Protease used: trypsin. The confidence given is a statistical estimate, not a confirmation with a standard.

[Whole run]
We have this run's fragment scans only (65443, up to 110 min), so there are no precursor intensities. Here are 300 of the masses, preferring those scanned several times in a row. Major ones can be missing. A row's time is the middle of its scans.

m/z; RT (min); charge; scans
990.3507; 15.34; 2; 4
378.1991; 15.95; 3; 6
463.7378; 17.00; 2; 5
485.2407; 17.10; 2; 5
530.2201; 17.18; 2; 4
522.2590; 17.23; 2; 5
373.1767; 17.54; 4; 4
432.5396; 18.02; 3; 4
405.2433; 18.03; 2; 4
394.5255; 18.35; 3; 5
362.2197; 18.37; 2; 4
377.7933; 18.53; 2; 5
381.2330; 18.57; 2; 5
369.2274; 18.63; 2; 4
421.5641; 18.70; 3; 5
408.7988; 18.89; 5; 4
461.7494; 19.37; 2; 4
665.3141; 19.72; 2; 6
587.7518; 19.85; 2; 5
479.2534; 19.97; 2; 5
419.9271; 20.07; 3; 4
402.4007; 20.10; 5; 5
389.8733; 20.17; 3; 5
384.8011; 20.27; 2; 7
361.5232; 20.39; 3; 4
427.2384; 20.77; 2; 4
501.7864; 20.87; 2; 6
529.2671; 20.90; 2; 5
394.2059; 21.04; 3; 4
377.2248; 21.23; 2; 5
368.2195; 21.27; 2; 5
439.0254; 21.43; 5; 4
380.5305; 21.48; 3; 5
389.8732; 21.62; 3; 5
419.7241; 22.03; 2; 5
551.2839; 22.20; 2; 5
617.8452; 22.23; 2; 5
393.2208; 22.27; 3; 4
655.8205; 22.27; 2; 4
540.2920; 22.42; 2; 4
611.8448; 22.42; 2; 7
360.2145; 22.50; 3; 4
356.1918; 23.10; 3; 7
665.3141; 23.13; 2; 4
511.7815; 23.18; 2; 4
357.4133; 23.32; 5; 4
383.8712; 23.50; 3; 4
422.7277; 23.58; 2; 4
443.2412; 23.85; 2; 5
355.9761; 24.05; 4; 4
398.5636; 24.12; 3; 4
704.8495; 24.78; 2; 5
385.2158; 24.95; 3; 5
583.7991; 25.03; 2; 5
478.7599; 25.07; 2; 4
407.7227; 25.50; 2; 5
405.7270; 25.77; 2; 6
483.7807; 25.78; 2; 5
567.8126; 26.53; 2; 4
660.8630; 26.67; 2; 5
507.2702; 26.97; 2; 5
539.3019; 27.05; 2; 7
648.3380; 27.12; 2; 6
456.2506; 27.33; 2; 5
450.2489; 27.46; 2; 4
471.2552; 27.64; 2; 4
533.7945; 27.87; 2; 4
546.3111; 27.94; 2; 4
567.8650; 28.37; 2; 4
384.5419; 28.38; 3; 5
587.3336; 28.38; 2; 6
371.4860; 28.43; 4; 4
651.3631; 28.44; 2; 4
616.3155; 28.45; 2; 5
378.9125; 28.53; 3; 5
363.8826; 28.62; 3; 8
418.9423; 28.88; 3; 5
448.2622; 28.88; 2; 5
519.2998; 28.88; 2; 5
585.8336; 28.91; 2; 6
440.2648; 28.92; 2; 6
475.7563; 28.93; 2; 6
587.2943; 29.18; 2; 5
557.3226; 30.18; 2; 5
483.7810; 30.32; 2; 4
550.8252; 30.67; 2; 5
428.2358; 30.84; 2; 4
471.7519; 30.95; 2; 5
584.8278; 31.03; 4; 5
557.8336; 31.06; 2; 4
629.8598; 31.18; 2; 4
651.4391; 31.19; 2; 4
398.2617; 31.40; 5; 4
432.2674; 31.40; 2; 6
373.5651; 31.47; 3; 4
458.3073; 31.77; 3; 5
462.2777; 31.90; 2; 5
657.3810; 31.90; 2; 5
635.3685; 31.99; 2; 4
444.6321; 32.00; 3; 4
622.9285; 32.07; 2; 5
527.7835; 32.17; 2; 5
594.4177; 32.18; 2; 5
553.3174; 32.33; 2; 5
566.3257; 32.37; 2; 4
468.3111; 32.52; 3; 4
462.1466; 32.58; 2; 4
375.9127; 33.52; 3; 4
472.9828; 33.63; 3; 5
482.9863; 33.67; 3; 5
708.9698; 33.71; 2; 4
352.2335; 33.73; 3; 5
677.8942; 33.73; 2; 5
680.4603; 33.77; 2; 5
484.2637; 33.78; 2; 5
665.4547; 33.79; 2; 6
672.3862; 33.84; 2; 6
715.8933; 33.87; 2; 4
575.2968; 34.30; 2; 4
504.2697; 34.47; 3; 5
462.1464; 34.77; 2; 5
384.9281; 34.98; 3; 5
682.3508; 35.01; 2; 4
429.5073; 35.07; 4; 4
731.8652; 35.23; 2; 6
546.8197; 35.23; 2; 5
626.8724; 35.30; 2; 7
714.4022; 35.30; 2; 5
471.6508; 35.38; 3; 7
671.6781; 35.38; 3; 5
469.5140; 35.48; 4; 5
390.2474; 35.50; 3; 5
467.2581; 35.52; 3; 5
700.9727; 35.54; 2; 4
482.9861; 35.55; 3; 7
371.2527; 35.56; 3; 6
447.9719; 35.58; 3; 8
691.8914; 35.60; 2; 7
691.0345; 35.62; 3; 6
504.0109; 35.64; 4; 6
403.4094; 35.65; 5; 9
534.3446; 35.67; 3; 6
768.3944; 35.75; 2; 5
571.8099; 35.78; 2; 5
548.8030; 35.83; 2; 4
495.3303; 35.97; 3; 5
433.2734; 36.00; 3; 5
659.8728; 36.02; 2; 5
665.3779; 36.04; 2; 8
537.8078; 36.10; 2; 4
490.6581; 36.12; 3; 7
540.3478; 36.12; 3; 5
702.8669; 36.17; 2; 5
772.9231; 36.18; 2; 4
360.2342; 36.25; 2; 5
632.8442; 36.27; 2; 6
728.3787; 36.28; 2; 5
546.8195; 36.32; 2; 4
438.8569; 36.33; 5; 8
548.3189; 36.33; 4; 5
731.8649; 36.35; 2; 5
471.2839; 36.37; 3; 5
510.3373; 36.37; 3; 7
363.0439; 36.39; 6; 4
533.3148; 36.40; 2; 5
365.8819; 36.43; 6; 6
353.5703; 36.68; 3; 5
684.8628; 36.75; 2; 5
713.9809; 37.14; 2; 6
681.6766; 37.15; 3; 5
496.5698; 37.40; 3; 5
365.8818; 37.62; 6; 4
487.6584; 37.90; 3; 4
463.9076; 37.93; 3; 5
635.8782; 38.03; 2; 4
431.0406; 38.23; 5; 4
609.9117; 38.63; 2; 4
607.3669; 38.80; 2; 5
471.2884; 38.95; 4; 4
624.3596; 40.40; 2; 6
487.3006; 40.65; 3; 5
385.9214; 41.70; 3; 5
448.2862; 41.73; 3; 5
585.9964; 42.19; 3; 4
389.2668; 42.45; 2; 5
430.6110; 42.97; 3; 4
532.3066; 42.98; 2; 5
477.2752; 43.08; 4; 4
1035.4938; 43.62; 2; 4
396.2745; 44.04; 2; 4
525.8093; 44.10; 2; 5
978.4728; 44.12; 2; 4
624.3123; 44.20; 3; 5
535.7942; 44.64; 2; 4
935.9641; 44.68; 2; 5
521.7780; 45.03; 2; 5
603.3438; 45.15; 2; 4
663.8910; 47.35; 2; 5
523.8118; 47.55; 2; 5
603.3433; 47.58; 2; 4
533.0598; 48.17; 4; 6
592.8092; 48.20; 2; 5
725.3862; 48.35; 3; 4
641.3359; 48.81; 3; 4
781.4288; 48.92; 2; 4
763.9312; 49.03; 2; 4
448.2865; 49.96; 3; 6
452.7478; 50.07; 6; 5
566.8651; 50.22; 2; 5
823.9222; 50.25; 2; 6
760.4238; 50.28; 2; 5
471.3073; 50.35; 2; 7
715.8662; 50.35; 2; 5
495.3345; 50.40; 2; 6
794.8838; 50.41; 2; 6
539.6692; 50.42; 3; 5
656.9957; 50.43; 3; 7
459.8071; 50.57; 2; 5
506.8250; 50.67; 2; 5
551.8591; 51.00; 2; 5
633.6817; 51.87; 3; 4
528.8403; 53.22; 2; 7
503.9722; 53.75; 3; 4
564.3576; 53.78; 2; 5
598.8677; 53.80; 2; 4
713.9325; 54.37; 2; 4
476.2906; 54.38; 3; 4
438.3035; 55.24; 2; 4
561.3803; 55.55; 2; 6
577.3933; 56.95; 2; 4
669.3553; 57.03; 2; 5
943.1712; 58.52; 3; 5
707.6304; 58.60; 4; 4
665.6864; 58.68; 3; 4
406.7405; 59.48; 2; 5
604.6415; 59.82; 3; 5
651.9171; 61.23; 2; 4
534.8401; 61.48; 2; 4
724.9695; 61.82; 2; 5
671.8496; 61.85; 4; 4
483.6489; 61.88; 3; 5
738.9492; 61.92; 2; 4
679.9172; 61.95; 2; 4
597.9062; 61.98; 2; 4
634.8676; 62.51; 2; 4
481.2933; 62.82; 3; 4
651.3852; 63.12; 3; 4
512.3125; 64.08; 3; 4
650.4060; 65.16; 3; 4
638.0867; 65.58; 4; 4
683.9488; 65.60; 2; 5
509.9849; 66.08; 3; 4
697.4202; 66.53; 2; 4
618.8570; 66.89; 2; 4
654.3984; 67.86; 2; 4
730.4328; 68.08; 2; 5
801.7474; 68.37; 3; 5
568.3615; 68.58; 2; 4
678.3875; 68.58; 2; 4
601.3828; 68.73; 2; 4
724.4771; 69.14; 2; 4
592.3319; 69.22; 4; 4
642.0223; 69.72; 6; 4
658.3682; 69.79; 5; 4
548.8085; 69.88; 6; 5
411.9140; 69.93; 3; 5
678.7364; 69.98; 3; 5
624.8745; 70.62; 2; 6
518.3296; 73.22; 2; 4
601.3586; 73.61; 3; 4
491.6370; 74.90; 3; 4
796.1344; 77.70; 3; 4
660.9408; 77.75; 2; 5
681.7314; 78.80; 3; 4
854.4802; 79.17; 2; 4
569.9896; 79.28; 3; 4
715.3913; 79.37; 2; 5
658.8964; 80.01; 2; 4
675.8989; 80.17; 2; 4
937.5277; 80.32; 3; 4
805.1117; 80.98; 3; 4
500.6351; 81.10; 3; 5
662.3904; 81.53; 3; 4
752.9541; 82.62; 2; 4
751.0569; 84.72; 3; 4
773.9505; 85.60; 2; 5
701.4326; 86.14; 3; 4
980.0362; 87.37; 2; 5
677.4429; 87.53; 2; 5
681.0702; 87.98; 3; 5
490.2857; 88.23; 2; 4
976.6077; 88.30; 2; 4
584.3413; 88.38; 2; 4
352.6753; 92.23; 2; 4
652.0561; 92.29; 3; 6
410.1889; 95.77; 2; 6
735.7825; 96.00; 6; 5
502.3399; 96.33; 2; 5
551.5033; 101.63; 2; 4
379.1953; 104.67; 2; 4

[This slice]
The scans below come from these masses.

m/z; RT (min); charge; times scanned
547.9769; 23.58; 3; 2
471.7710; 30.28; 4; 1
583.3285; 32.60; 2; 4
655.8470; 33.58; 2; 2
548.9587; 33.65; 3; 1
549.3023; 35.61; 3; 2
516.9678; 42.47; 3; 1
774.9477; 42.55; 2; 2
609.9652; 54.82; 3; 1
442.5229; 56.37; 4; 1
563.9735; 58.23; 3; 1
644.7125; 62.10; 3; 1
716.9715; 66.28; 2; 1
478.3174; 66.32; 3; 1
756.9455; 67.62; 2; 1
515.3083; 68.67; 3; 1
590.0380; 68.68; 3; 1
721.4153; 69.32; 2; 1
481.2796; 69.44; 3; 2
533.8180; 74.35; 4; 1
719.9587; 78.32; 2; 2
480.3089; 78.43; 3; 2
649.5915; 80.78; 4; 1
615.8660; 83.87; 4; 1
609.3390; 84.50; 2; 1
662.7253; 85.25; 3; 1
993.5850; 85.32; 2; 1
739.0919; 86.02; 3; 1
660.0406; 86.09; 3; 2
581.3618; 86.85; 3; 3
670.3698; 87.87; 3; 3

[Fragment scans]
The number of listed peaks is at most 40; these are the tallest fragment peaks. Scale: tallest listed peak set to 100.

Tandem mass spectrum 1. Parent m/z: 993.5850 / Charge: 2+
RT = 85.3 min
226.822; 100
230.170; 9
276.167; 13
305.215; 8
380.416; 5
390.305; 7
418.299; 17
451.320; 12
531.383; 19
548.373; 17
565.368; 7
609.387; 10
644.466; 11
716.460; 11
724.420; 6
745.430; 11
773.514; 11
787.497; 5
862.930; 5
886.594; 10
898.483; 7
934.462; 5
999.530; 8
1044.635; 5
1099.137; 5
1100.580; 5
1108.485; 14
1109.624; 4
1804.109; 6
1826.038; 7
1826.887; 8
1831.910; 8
Suggested sequence: [+304.2071]-ILLELTTSSDSAK[+304.2071] [confident, 99%]
Assignments: cleaved tag (305.215) | a1 (390.305) | b1 (418.299) | y1 (451.320) | b2 (531.383) | y3 (609.387) | b3 (644.466) | y4 (724.420) | b4 (773.514) | b5 (886.594) | y6 (898.483) | y7 (999.530) | y8 (1100.580)

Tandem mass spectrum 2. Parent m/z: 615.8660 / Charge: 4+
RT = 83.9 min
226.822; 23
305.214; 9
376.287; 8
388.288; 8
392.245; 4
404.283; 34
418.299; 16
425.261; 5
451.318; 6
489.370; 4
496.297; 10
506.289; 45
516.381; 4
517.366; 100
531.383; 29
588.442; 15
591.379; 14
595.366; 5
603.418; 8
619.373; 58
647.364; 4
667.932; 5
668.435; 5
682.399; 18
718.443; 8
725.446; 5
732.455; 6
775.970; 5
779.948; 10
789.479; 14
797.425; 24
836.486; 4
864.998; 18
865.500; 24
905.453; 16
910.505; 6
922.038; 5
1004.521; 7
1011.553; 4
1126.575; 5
Suggested sequence: [+304.2071]-SNIIGIK[+304.2071]DTIDSVAHLR [confident, 99%]
Assignments: cleaved tag (305.214) | b1 (392.245) | y3 (425.261) | y4 (496.297) | b2 (506.289) | a3 (591.379) | y5 (595.366) | b3 (619.373) | b7++ (667.932) | b7++ M+1 (668.435) | y6 (682.399) | int. GIK[+304.2071]D (718.443) | b8++ (725.446) | b4 (732.455) | b9++ (775.970) | y11++ (779.948) | b5 (789.479) | y7 (797.425) | y12++ (836.486) | y13++ (864.998) | y13++ M+1 (865.500) | y8 (910.505) | y9 (1011.553) | y10 (1126.575)

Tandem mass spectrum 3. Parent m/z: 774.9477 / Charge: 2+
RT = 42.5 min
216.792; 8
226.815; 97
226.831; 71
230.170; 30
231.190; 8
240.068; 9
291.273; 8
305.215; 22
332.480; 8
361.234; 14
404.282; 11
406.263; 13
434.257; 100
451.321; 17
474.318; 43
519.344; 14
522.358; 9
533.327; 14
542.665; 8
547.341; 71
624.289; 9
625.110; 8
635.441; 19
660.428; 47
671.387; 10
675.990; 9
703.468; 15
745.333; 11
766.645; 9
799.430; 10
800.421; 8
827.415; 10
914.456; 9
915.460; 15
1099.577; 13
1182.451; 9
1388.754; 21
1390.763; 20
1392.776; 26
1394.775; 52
Suggested sequence: [+304.2071]-VEHEDIAK[+304.2071] [fairly confident, 90%]
Assignments: cleaved tag (305.215) | b1 (404.282) | y1 (451.321) | y2 (522.358) | b2 (533.327) | y3 (635.441) | b4 (799.430) | b5 (914.456)

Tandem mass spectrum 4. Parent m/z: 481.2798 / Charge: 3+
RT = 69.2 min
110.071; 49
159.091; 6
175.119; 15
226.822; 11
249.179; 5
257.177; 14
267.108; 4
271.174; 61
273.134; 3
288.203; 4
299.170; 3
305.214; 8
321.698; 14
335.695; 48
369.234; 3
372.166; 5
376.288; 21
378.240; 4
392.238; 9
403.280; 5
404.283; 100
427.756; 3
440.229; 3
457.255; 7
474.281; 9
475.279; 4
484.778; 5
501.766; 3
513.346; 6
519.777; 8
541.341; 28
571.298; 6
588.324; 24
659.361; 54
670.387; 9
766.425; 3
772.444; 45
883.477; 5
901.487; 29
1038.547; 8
Suggested sequence: [+304.2071]-VHELANWLR [confident, 99%]
Assignments: imm(H) (110.071) | imm(W) (159.091) | y1 (175.119) | int. HE (267.108) | b2++ (271.174) | y2 (288.203) | int. LAN (299.170) | cleaved tag (305.214) | b3++ (335.695) | int. ANW (372.166) | a1 (376.288) | b4++ (392.238) | b1 (404.283) | b5++ (427.756) | y3-NH3 (457.255) | y3 (474.281) | precursor-H2O+++ (475.279) | b6++ (484.778) | a2 (513.346) | y8++ (519.777) | b2 (541.341) | y4-NH3 (571.298) | y4 (588.324) | y5 (659.361) | b3 (670.387) | y6 (772.444) | y7-H2O (883.477) | y7 (901.487) | y8 (1038.547)

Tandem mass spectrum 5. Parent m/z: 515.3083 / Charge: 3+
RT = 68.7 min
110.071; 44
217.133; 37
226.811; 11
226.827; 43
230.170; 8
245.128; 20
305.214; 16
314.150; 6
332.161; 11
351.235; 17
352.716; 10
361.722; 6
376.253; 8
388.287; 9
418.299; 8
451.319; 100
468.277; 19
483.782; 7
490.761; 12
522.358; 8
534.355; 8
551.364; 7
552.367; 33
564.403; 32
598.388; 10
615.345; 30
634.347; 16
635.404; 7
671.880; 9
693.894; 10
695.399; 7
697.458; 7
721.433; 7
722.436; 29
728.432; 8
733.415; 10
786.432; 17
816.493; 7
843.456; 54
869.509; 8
Suggested sequence: [+304.2071]-YFIDHLK[+304.2071] [confident, 99%]
Assignments: imm(H) (110.071) | cleaved tag (305.214) | y3++ (351.235) | y1 (451.319) | b1 (468.277) | b5++ (490.761) | y2 (564.403) | b2 (615.345) | b3 (728.432) | y4 (816.493) | b4 (843.456)

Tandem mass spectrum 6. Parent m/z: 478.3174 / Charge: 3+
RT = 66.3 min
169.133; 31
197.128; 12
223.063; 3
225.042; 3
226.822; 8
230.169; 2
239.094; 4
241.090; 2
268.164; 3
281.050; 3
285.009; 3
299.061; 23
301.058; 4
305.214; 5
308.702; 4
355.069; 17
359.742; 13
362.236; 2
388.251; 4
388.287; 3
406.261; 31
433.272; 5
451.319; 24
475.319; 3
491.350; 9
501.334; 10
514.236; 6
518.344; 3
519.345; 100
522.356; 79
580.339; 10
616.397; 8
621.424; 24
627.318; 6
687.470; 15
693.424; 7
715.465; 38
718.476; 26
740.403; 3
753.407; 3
Suggested sequence: [+304.2071]-TIPVPVAK[+304.2071] [confident, 99%]
Assignments: int. PV-CO (169.133) | int. PV (197.128) | int. PVA (268.164) | cleaved tag (305.214) | y4++ (359.742) | b1 (406.261) | y1 (451.319) | a2 (491.350) | b2-H2O (501.334) | b2 (519.345) | y2 (522.356) | b3 (616.397) | y3 (621.424) | a4 (687.470) | b4 (715.465) | y4 (718.476)

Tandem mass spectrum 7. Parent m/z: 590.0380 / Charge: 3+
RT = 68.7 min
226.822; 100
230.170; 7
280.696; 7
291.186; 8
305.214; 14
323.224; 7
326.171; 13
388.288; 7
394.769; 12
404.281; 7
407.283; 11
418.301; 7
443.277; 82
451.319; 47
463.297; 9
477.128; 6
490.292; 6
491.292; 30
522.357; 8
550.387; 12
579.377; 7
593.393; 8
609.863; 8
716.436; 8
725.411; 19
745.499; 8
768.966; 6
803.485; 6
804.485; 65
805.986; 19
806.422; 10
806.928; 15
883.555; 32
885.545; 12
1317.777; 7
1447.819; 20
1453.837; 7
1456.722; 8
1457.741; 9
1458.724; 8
Suggested sequence: [+304.2071]-VRIPN[+0.9840]GLYVK[+304.2071] [fairly confident, 95%]
Assignments: b2++ (280.696) | cleaved tag (305.214) | int. IPN[+0.9840] (326.171) | b1 (404.281) | b5++ (443.277) | y1 (451.319) | y2 (550.387) | b8++ (609.863) | y5 (883.555) | b5 (885.545) | b9 (1317.777)

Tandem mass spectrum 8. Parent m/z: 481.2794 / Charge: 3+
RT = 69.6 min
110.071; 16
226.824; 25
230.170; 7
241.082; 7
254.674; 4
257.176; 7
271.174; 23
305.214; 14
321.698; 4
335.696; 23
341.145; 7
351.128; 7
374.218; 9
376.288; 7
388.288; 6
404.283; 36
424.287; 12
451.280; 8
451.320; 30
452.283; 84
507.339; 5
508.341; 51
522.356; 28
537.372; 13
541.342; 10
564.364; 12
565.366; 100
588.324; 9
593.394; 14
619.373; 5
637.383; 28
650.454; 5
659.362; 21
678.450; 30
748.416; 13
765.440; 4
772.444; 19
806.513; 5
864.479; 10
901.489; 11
Same precursor as scan 4 and at about the same time. The peaks in common include scan 4's b1, b2, b2++, b3++, y4, y5, y6 and y7.
Suggested sequence: [+304.2071]-VHELANWLR [confident, 99%]
Assignments: imm(H) (110.071) | b2++ (271.174) | cleaved tag (305.214) | b3++ (335.696) | a1 (376.288) | b1 (404.283) | b2 (541.342) | y4 (588.324) | y5 (659.362) | y6 (772.444) | y7 (901.489)

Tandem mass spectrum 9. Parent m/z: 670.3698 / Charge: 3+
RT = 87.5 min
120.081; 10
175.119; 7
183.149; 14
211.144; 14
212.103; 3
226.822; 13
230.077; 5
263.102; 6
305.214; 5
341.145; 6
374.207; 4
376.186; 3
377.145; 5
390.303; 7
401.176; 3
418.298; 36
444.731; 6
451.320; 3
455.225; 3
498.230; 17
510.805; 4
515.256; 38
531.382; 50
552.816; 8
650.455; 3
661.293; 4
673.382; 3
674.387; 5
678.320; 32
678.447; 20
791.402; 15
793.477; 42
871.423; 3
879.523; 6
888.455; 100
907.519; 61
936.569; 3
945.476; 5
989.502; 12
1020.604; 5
Suggested sequence: [+304.2071]-ILFDNLTPLYPNER [confident, 99%]
Assignments: imm(F) (120.081) | y1 (175.119) | int. PL-CO (183.149) | int. PL (211.144) | int. PN (212.103) | int. DN (230.077) | int. FD (263.102) | cleaved tag (305.214) | int. PNE (341.145) | int. PLY (374.207) | int. LFD (376.186) | int. FDN (377.145) | a1 (390.303) | y3-NH3 (401.176) | b1 (418.298) | y7++ (444.731) | y4-NH3 (498.230) | y4 (515.256) | b2 (531.382) | a3 (650.455) | y5-NH3 (661.293) | y5 (678.320) | b3 (678.447) | y6 (791.402) | b4 (793.477) | y7-NH3 (871.423) | a5 (879.523) | y7 (888.455) | b5 (907.519) | y8 (989.502) | b6 (1020.604)

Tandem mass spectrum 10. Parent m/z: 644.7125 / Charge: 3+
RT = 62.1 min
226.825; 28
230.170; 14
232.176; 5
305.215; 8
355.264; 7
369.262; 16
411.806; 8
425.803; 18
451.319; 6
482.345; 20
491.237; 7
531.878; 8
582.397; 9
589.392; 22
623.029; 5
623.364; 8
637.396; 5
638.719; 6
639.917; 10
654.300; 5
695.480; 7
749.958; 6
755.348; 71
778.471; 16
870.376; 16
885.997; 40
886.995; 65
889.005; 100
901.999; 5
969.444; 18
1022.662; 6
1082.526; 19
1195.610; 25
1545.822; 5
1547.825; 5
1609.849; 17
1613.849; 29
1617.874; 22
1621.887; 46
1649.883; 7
Suggested sequence: [+304.2071]-K[+304.2071]IIVDTYGGMAR [confident, 99%]
Assignments: cleaved tag (305.215) | b1++ (369.262) | b2++ (425.803) | b3++ (482.345) | y5 (491.237) | b4++ (531.878) | b5++ (589.392) | b6++ (639.917) | y6 (654.300) | b8++ (749.958) | y7 (755.348) | b9++ (778.471) | y8 (870.376) | y9 (969.444) | y10 (1082.526) | y11 (1195.610)

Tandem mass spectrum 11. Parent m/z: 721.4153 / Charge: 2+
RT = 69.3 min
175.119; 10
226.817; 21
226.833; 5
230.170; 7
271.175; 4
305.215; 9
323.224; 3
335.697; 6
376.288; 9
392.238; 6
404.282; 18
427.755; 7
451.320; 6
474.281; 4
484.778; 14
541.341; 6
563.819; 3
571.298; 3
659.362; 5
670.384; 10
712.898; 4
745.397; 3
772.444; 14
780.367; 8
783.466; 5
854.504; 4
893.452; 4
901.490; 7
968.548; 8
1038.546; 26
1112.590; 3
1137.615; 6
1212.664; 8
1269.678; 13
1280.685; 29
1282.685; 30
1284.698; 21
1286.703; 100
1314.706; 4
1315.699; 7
Same neutral mass as scan 8, at another charge and at about the same time. The peaks in common include scan 8's b1, b2, y5, y6 and y7.
Suggested sequence: [+304.2071]-VHELANWLR [confident, 99%]
Assignments: y1 (175.119) | y2-NH3 (271.175) | cleaved tag (305.215) | a1 (376.288) | b4++ (392.238) | b1 (404.282) | b5++ (427.755) | y3 (474.281) | b6++ (484.778) | b2 (541.341) | y4-NH3 (571.298) | y5 (659.362) | b3 (670.384) | precursor-NH3++ (712.898) | y6 (772.444) | b4 (783.466) | b5 (854.504) | y7 (901.490) | b6 (968.548) | y8 (1038.546)

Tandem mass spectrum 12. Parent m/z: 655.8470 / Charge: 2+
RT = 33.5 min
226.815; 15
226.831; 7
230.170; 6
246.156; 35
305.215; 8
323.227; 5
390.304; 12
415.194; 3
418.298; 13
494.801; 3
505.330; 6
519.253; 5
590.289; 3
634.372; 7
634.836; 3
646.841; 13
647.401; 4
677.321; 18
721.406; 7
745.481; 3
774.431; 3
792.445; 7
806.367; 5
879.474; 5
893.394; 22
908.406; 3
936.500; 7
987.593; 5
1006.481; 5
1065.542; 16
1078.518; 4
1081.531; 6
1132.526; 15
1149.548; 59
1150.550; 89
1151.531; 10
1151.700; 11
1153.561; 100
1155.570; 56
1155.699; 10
Suggested sequence: [+304.2071]-ISESASGEAR [confident, 99%]
Assignments: y2 (246.156) | cleaved tag (305.215) | a1 (390.304) | y4-NH3 (415.194) | b1 (418.298) | b2 (505.330) | y5 (519.253) | y6 (590.289) | b3 (634.372) | precursor-H2O++ (646.841) | y7 (677.321) | b4 (721.406) | b5-H2O (774.431) | b5 (792.445) | y8 (806.367) | b6 (879.474) | y9 (893.394) | b7 (936.500) | b8 (1065.542)

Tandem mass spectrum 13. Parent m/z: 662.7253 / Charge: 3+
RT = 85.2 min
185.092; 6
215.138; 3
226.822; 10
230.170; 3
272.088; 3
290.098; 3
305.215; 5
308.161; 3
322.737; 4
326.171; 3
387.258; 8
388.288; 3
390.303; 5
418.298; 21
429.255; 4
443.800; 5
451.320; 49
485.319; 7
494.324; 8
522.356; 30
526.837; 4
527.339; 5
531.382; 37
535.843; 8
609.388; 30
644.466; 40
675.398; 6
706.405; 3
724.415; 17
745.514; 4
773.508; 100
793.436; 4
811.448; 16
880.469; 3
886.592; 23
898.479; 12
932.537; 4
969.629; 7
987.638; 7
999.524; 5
Same neutral mass as scan 1, in a different charge state and at about the same time. Shared peaks include scan 1's b3, b4, b5, y1, y3, y4, y6 and y7.
Suggested sequence: [+304.2071]-ILLELTTSSDSAK[+304.2071] [confident, 99%]
Assignments: int. LT (215.138) | int. SSD-H2O (272.088) | int. SSD (290.098) | cleaved tag (305.215) | a1 (390.303) | b1 (418.298) | y1 (451.320) | y2 (522.356) | b2 (531.382) | y3 (609.388) | b3 (644.466) | y4-H2O (706.405) | y4 (724.415) | a4 (745.514) | b4 (773.508) | y5-H2O (793.436) | y5 (811.448) | y6-H2O (880.469) | b5 (886.592) | y6 (898.479) | b6-H2O (969.629) | b6 (987.638) | y7 (999.524)

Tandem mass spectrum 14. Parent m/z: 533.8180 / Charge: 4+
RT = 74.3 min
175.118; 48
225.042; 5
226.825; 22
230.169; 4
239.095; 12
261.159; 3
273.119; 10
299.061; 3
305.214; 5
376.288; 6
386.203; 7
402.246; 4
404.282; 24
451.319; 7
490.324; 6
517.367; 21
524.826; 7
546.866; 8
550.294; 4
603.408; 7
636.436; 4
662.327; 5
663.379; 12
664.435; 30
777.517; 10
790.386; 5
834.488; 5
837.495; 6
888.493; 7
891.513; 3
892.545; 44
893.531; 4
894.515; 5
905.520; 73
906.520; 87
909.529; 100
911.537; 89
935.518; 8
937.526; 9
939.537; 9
Suggested sequence: [+304.2071]-LK[+304.2071]EIIHQQ[+0.9840]MGGLR [leaning, 70%]; alternatively another sequence or form [doubtful, 30%]
Assignments: y1 (175.118) | cleaved tag (305.214) | y4 (402.246) | b3++ (490.324) | b4++ (546.866) | b5++ (603.408) | y6 (662.327) | y7 (790.386) | b10++ (894.515)

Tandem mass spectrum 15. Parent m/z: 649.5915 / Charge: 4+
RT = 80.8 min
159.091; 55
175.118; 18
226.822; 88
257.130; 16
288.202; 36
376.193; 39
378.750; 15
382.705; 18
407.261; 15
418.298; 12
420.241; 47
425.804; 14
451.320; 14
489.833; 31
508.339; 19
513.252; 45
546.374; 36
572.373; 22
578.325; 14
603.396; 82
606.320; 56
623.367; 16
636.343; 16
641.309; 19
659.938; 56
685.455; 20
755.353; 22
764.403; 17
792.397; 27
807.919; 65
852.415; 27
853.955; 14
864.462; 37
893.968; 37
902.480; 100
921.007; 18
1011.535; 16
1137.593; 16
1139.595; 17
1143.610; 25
Suggested sequence: [+304.2071]-DWWPNQLRVDLLNQHSNR [confident, 99%]
Assignments: imm(W) (159.091) | y1 (175.118) | y4++ (257.130) | y3 (376.193) | b1 (420.241) | y4 (513.252) | a2 (578.325) | b2 (606.320) | y5 (641.309) | y6 (755.353) | a3 (764.403) | b3 (792.397) | b10++ (807.919) | y14++ (853.955) | b11++ (864.462) | y15-NH3++ (893.968) | y15++ (902.480) | b12++ (921.007)

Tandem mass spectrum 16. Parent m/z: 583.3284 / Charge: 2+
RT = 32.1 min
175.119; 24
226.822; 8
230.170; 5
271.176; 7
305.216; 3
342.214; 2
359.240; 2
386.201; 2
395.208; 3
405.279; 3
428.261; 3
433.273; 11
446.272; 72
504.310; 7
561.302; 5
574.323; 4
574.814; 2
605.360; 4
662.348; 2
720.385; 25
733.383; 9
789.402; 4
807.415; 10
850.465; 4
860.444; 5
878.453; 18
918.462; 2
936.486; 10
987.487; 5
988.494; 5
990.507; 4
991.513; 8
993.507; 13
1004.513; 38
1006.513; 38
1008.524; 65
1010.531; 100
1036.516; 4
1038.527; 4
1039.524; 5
Suggested sequence: [+304.2071]-QATDSALR [confident, 99%]
Assignments: y1 (175.119) | y2-NH3 (271.176) | cleaved tag (305.216) | y3-NH3 (342.214) | y3 (359.240) | a1 (405.279) | y4-H2O (428.261) | b1 (433.273) | y4 (446.272) | b2 (504.310) | y5 (561.302) | precursor-H2O++ (574.323) | precursor-NH3++ (574.814) | b3 (605.360) | y6 (662.348) | b4 (720.385) | y7 (733.383) | b5-H2O (789.402) | b5 (807.415) | b6-H2O (860.444) | b6 (878.453)

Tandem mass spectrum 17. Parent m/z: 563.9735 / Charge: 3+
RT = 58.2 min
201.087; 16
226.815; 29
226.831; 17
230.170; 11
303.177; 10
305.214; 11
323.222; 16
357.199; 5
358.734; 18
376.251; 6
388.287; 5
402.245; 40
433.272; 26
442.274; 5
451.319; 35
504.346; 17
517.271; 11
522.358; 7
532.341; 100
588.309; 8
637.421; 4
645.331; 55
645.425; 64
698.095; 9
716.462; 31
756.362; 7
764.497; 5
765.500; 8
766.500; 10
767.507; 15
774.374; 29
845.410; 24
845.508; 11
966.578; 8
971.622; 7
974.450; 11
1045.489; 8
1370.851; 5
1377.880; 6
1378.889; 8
Suggested sequence: [+304.2071]-AGVIAEAEGADVGAR [confident, 99%]
Assignments: int. AE (201.087) | y3 (303.177) | cleaved tag (305.214) | b1 (376.251) | y4 (402.245) | b2 (433.272) | a3 (504.346) | y5 (517.271) | b3 (532.341) | y6 (588.309) | y7 (645.331) | b4 (645.425) | b5 (716.462) | y8-H2O (756.362) | y8 (774.374) | y9 (845.410) | b6 (845.508) | y10 (974.450) | y11 (1045.489)

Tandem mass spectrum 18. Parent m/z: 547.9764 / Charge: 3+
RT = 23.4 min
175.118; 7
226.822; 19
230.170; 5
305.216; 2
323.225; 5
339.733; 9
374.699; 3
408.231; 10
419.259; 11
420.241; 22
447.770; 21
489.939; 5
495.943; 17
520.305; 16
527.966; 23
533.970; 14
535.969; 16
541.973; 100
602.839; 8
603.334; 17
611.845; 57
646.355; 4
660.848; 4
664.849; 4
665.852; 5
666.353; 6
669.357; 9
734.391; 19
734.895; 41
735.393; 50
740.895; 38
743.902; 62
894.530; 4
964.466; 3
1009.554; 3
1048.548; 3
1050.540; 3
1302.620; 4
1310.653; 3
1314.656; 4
Suggested sequence: [+304.2071]-N[+0.9840]GRDSEAK[+304.2071]R [confident, 98%]
Assignments: y1 (175.118) | cleaved tag (305.216) | y3++ (339.733) | b4++ (374.699) | y8+++ (408.231) | b1 (420.241) | y5++ (447.770) | precursor-H2O+++ (541.973) | y8-H2O++ (602.839) | y8-NH3++ (603.334) | y8++ (611.845) | y5 (894.530) | b6 (964.466) | y6 (1009.554)

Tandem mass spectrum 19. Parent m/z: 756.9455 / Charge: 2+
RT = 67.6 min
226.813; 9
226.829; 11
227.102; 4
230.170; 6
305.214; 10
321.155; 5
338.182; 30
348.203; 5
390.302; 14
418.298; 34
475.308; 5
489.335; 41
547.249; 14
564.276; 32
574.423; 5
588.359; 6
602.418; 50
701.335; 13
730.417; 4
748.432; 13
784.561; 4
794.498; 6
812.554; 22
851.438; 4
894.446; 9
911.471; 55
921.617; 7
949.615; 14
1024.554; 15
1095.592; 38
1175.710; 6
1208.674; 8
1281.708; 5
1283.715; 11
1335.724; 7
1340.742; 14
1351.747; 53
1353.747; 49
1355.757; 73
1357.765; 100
Suggested sequence: [+304.2071]-LALPLHPEYR [confident, 99%]
Assignments: int. PE (227.102) | cleaved tag (305.214) | y2-NH3 (321.155) | y2 (338.182) | int. PLH (348.203) | a1 (390.302) | b1 (418.298) | b6++ (475.308) | b2 (489.335) | y4-NH3 (547.249) | y4 (564.276) | a3 (574.423) | b8++ (588.359) | b3 (602.418) | y5 (701.335) | precursor-NH3++ (748.432) | a5 (784.561) | b5 (812.554) | y7-NH3 (894.446) | y7 (911.471) | a6 (921.617) | b6 (949.615) | y8 (1024.554) | y9 (1095.592) | b8 (1175.710)

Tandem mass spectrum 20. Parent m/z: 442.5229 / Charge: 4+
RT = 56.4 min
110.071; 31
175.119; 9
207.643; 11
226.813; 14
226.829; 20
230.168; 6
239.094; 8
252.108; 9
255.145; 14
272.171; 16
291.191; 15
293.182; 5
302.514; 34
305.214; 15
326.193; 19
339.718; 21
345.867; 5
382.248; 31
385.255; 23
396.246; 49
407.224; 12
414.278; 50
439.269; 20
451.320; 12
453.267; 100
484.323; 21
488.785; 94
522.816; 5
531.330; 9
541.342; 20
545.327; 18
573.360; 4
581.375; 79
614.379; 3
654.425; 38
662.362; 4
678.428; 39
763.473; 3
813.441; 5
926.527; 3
Suggested sequence: [+304.2071]-HVLHNALPPVIPR [confident, 99%]
Assignments: imm(H) (110.071) | y1 (175.119) | int. HN (252.108) | y2-NH3 (255.145) | y2 (272.171) | y5++ (291.191) | b5+++ (302.514) | cleaved tag (305.214) | b6+++ (326.193) | y6++ (339.718) | y3 (385.255) | b4++ (396.246) | a1 (414.278) | b5++ (453.267) | y4 (484.323) | b6++ (488.785) | b2 (541.342) | b7++ (545.327) | y5 (581.375) | b3 (654.425) | y6 (678.428)

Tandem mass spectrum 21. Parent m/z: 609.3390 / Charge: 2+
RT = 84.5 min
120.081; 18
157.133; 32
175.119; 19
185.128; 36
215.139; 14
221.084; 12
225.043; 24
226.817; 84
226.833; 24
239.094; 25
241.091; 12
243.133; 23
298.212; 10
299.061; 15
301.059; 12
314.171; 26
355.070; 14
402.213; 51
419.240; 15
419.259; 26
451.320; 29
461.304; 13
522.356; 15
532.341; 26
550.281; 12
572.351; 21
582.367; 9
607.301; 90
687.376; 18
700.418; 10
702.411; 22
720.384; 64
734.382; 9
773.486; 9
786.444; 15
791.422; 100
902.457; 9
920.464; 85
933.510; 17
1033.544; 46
Suggested sequence: ALLEALGMPFR [confident, 99%]
Assignments: imm(F) (120.081) | a2 (157.133) | y1 (175.119) | b2 (185.128) | int. LE-CO (215.139) | int. LE (243.133) | b3 (298.212) | int. LEA (314.171) | y3-NH3 (402.213) | y3 (419.240) | y4 (550.281) | y5 (607.301) | y6 (720.384) | y7 (791.422) | y8-H2O (902.457) | y8 (920.464) | y9 (1033.544)

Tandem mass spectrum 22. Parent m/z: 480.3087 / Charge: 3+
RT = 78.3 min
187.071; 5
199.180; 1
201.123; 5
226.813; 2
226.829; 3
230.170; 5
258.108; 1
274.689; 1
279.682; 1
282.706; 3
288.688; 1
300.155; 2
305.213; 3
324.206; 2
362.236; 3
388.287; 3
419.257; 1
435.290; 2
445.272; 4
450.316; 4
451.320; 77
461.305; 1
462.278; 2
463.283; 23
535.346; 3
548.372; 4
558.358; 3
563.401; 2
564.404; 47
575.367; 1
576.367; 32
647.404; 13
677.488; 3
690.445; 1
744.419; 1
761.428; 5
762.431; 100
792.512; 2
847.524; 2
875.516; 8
Suggested sequence: [+304.2071]-GTLADILK[+304.2071] [confident, 99%]
Assignments: int. AD (187.071) | y2++ (282.706) | int. LAD (300.155) | cleaved tag (305.213) | b1 (362.236) | a2 (435.290) | b2-H2O (445.272) | y1 (451.320) | b2 (463.283) | a3 (548.372) | b3-H2O (558.358) | y2 (564.404) | b3 (576.367) | b4 (647.404) | y3 (677.488) | b5-H2O (744.419) | b5 (762.431) | y4 (792.512) | a6 (847.524) | b6 (875.516)

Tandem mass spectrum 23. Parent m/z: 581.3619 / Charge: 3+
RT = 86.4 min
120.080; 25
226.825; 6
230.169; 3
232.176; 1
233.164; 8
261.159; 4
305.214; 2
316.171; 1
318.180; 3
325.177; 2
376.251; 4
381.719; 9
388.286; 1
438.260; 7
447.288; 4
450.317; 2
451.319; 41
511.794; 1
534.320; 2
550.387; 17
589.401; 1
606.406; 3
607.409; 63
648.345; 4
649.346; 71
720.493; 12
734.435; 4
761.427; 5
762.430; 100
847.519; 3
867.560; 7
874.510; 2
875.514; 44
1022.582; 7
Suggested sequence: [+304.2071]-AASDLIFLGVK[+304.2071] [confident, 99%]
Assignments: imm(F) (120.080) | int. IF-CO (233.164) | int. IF (261.159) | cleaved tag (305.214) | int. FLG (318.180) | b1 (376.251) | b2 (447.288) | y1 (451.319) | b3 (534.320) | y2 (550.387) | y3-H2O (589.401) | y3 (607.409) | b4 (649.346) | y4 (720.493) | a5 (734.435) | b5 (762.430) | a6 (847.519) | y5 (867.560) | b6 (875.514) | b7 (1022.582)

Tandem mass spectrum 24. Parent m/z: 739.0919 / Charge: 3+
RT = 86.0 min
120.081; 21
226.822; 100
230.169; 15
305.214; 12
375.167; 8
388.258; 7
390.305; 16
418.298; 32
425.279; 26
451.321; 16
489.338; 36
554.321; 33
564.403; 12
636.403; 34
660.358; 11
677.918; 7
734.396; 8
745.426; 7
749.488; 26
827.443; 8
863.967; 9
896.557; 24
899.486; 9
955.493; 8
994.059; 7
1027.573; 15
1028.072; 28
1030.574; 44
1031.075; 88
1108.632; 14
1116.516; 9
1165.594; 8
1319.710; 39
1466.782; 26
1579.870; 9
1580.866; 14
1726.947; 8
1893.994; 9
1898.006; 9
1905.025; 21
Suggested sequence: [+304.2071]-LAFLFPDEEERLK[+304.2071] [confident, 99%]
Assignments: imm(F) (120.081) | cleaved tag (305.214) | a1 (390.305) | b1 (418.298) | y4++ (425.279) | y1 (451.321) | b2 (489.338) | y6++ (554.321) | y2 (564.403) | b3 (636.403) | y8++ (660.358) | b4 (749.488) | y11++ (863.967) | b5 (896.557) | y12++ (899.486) | b7 (1108.632) | y8 (1319.710) | y9 (1466.782) | y10 (1579.870) | y10 M+1 (1580.866) | y11 (1726.947)

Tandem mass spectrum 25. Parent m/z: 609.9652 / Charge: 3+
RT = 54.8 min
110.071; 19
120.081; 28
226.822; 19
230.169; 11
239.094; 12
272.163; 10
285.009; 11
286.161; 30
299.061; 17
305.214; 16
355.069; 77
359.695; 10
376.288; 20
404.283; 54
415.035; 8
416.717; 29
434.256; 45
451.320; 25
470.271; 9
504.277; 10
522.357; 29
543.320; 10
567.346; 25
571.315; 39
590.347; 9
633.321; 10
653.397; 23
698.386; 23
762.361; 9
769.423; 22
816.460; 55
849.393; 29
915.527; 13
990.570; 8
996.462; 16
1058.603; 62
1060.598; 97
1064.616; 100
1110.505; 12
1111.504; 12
Suggested sequence: [+304.2071]-EHFNFSEEEISR [confident, 99%]
Assignments: imm(H) (110.071) | imm(F) (120.081) | b2++ (286.161) | cleaved tag (305.214) | b3++ (359.695) | b4++ (416.717) | b1 (434.256) | y4 (504.277) | a2 (543.320) | b2 (571.315) | y5 (633.321) | y6 (762.361) | y7 (849.393) | y8 (996.462) | y9 (1110.505) | y9 M+1 (1111.504)

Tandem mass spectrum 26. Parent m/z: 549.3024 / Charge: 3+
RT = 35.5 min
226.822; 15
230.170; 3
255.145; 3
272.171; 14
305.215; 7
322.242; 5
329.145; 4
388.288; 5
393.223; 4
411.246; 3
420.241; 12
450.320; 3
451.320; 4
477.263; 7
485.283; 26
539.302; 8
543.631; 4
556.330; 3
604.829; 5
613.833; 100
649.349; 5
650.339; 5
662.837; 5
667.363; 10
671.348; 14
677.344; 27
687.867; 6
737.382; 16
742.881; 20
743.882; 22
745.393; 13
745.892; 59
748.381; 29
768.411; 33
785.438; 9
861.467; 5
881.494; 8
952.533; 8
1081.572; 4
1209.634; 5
Suggested sequence: [+304.2071]-N[+0.9840]GAEAITQQRPR [confident, 99%]
Assignments: y2-NH3 (255.145) | y2 (272.171) | cleaved tag (305.215) | int. GAEA (329.145) | y6++ (393.223) | y3-NH3 (411.246) | b1 (420.241) | b2 (477.263) | y8++ (485.283) | y4-NH3 (539.302) | precursor-NH3+++ (543.631) | y4 (556.330) | y11-H2O++ (604.829) | y11++ (613.833) | a4 (649.349) | y5-NH3 (667.363) | b4 (677.344) | b10++ (687.867) | b5 (748.381) | y6-NH3 (768.411) | y6 (785.438) | b6 (861.467) | y7-NH3 (881.494) | y8-NH3 (952.533) | y9-NH3 (1081.572) | y11-NH3 (1209.634)

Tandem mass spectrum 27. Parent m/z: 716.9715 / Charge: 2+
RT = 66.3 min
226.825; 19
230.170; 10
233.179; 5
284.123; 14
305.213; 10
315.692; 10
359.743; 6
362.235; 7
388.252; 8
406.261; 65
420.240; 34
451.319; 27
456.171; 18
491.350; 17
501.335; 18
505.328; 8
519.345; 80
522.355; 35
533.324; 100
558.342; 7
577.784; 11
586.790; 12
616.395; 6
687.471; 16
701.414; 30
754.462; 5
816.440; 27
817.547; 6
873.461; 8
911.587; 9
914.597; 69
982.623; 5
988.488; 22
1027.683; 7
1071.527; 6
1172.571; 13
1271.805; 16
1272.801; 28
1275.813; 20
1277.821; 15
Same neutral mass as scan 6, at another charge and at about the same time. Recurring here: that scan's b1, b2, b3, y1, y2 and y4++.
Suggested sequence: [+304.2071]-TIPVPVAK[+304.2071] [confident, 99%]
Assignments: cleaved tag (305.213) | y4++ (359.743) | b1 (406.261) | y1 (451.319) | a2 (491.350) | b2-H2O (501.335) | y2-NH3 (505.328) | b2 (519.345) | y2 (522.355) | b3 (616.395) | y5 (817.547) | b6 (911.587) | y6 (914.597) | b7 (982.623) | y7 (1027.683)

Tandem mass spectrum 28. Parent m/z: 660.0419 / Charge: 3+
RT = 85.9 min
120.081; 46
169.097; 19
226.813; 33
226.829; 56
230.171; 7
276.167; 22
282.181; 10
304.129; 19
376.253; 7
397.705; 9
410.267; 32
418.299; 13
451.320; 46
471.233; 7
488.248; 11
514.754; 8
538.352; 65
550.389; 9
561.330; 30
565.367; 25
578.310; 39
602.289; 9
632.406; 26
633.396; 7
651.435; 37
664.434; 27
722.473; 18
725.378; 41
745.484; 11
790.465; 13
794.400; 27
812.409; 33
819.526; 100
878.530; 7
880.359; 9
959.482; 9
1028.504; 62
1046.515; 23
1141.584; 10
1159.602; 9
Suggested sequence: [+304.2071]-GSEFSFSIPALSK[+304.2071] [confident, 99%]
Assignments: imm(F) (120.081) | int. PA (169.097) | int. IPA (282.181) | y5++ (410.267) | y1 (451.320) | y2 (538.352) | b3 (578.310) | y3 (651.435) | y4 (722.473) | b4 (725.378) | b5-H2O (794.400) | b5 (812.409) | y5 (819.526) | b6 (959.482) | b7-H2O (1028.504) | b7 (1046.515) | b8-H2O (1141.584) | b8 (1159.602)

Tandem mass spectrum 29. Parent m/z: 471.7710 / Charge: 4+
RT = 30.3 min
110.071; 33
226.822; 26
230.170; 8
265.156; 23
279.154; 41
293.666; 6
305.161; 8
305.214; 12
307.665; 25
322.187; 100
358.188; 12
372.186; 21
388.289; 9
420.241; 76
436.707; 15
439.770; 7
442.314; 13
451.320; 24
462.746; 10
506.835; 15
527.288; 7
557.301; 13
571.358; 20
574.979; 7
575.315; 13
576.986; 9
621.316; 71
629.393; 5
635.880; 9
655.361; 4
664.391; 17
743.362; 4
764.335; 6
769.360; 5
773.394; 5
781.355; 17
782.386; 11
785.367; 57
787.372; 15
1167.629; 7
Suggested sequence: [+304.2071]-DHGEEEK[+304.2071]K[+304.2071] [confident, 99%]
Assignments: imm(H) (110.071) | b2++ (279.154) | cleaved tag (305.214) | b3++ (307.665) | b4++ (372.186) | b1 (420.241) | b5++ (436.707) | y2++ (442.314) | y1 (451.320) | y3++ (506.835) | b2 (557.301) | y4++ (571.358) | y5++ (635.880) | y6++ (664.391) | b4 (743.362)

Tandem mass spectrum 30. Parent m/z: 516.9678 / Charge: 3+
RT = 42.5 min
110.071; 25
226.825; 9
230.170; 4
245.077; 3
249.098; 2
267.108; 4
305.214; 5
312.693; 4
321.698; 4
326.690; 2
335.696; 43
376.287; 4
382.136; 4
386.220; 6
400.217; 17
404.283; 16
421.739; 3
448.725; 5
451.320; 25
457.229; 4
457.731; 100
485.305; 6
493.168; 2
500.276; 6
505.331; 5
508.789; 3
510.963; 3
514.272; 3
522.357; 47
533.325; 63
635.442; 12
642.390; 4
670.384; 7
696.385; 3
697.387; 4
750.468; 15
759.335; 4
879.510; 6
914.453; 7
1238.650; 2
Same neutral mass as scan 3, at another charge and at about the same time. Shared peaks include scan 3's b1, b2, b5, y1, y2 and y3.
Suggested sequence: [+304.2071]-VEHEDIAK[+304.2071] [confident, 99%]
Assignments: imm(H) (110.071) | int. ED (245.077) | int. EH-H2O (249.098) | int. EH (267.108) | cleaved tag (305.214) | b3-H2O++ (326.690) | b3++ (335.696) | a1 (376.287) | int. HED (382.136) | b4++ (400.217) | b1 (404.283) | b5-H2O++ (448.725) | y1 (451.320) | b5++ (457.731) | y6-NH3++ (500.276) | a2 (505.331) | y6++ (508.789) | precursor-H2O+++ (510.963) | b6++ (514.272) | y2 (522.357) | b2 (533.325) | y3 (635.442) | a3 (642.390) | b3 (670.384) | y4 (750.468) | y5 (879.510) | b5 (914.453)

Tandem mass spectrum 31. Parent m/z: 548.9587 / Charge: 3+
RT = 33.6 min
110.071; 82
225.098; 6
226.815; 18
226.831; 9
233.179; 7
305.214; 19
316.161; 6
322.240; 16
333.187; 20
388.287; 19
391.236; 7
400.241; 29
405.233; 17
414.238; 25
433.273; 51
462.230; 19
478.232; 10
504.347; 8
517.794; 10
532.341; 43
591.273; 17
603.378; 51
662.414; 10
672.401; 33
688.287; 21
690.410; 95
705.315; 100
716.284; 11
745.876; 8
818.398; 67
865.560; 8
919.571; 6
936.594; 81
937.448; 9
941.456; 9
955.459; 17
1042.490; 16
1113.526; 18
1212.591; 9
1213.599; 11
Suggested sequence: [+304.2071]-QVASHINEETGR [confident, 99%]
Assignments: imm(H) (110.071) | int. SH (225.098) | cleaved tag (305.214) | y3-NH3 (316.161) | y3 (333.187) | b5-H2O++ (405.233) | b5++ (414.238) | b1 (433.273) | y4 (462.230) | y8++ (478.232) | a2 (504.347) | b2 (532.341) | y5 (591.273) | b3 (603.378) | a4 (662.414) | b4-H2O (672.401) | y6-NH3 (688.287) | b4 (690.410) | y6 (705.315) | y7 (818.398) | y8-H2O (937.448) | y8 (955.459) | y9 (1042.490) | y10 (1113.526) | y11 (1212.591) | y11 M+1 (1213.599)

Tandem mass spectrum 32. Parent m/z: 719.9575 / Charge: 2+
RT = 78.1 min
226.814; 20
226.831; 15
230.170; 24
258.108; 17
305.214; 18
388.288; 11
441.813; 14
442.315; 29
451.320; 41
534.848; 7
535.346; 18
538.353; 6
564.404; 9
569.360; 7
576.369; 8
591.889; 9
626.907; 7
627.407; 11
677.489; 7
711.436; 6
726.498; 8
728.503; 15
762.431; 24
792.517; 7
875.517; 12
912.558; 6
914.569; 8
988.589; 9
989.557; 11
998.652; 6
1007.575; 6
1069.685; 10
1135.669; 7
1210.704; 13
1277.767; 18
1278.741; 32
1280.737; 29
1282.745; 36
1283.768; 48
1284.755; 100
The same neutral mass as scan 22, in a different charge state and at about the same time. The peaks in common include that scan's b3, b5, b6, y1, y2, y3 and y4.
Suggested sequence: [+304.2071]-GTLADILK[+304.2071] [confident, 99%]
Assignments: cleaved tag (305.214) | y1 (451.320) | y2 (564.404) | b3 (576.369) | y3 (677.489) | b5 (762.431) | y4 (792.517) | b6 (875.517)

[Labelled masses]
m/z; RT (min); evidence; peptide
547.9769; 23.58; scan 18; [+304.2071]-N[+0.9840]GRDSEAK[+304.2071]R
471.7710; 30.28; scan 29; [+304.2071]-DHGEEEK[+304.2071]K[+304.2071]
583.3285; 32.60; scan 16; [+304.2071]-QATDSALR
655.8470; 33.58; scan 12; [+304.2071]-ISESASGEAR
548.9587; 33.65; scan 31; [+304.2071]-QVASHINEETGR
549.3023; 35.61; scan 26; [+304.2071]-N[+0.9840]GAEAITQQRPR
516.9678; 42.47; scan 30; [+304.2071]-VEHEDIAK[+304.2071]
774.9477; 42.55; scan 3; [+304.2071]-VEHEDIAK[+304.2071]
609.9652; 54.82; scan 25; [+304.2071]-EHFNFSEEEISR
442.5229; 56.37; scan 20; [+304.2071]-HVLHNALPPVIPR
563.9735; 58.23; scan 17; [+304.2071]-AGVIAEAEGADVGAR
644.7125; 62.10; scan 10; [+304.2071]-K[+304.2071]IIVDTYGGMAR
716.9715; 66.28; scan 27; [+304.2071]-TIPVPVAK[+304.2071]
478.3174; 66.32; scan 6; [+304.2071]-TIPVPVAK[+304.2071]
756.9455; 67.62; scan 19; [+304.2071]-LALPLHPEYR
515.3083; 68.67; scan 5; [+304.2071]-YFIDHLK[+304.2071]
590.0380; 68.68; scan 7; [+304.2071]-VRIPN[+0.9840]GLYVK[+304.2071]
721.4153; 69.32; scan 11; [+304.2071]-VHELANWLR
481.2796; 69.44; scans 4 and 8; [+304.2071]-VHELANWLR
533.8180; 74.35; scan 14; [+304.2071]-LK[+304.2071]EIIHQQ[+0.9840]MGGLR (uncertain)
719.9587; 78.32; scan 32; [+304.2071]-GTLADILK[+304.2071]
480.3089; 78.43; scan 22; [+304.2071]-GTLADILK[+304.2071]
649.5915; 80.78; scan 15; [+304.2071]-DWWPNQLRVDLLNQHSNR
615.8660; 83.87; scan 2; [+304.2071]-SNIIGIK[+304.2071]DTIDSVAHLR
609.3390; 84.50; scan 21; ALLEALGMPFR
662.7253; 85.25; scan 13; [+304.2071]-ILLELTTSSDSAK[+304.2071]
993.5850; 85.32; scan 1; [+304.2071]-ILLELTTSSDSAK[+304.2071]
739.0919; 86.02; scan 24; [+304.2071]-LAFLFPDEEERLK[+304.2071]
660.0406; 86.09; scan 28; [+304.2071]-GSEFSFSIPALSK[+304.2071]
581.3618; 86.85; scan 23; [+304.2071]-AASDLIFLGVK[+304.2071]
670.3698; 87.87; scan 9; [+304.2071]-ILFDNLTPLYPNER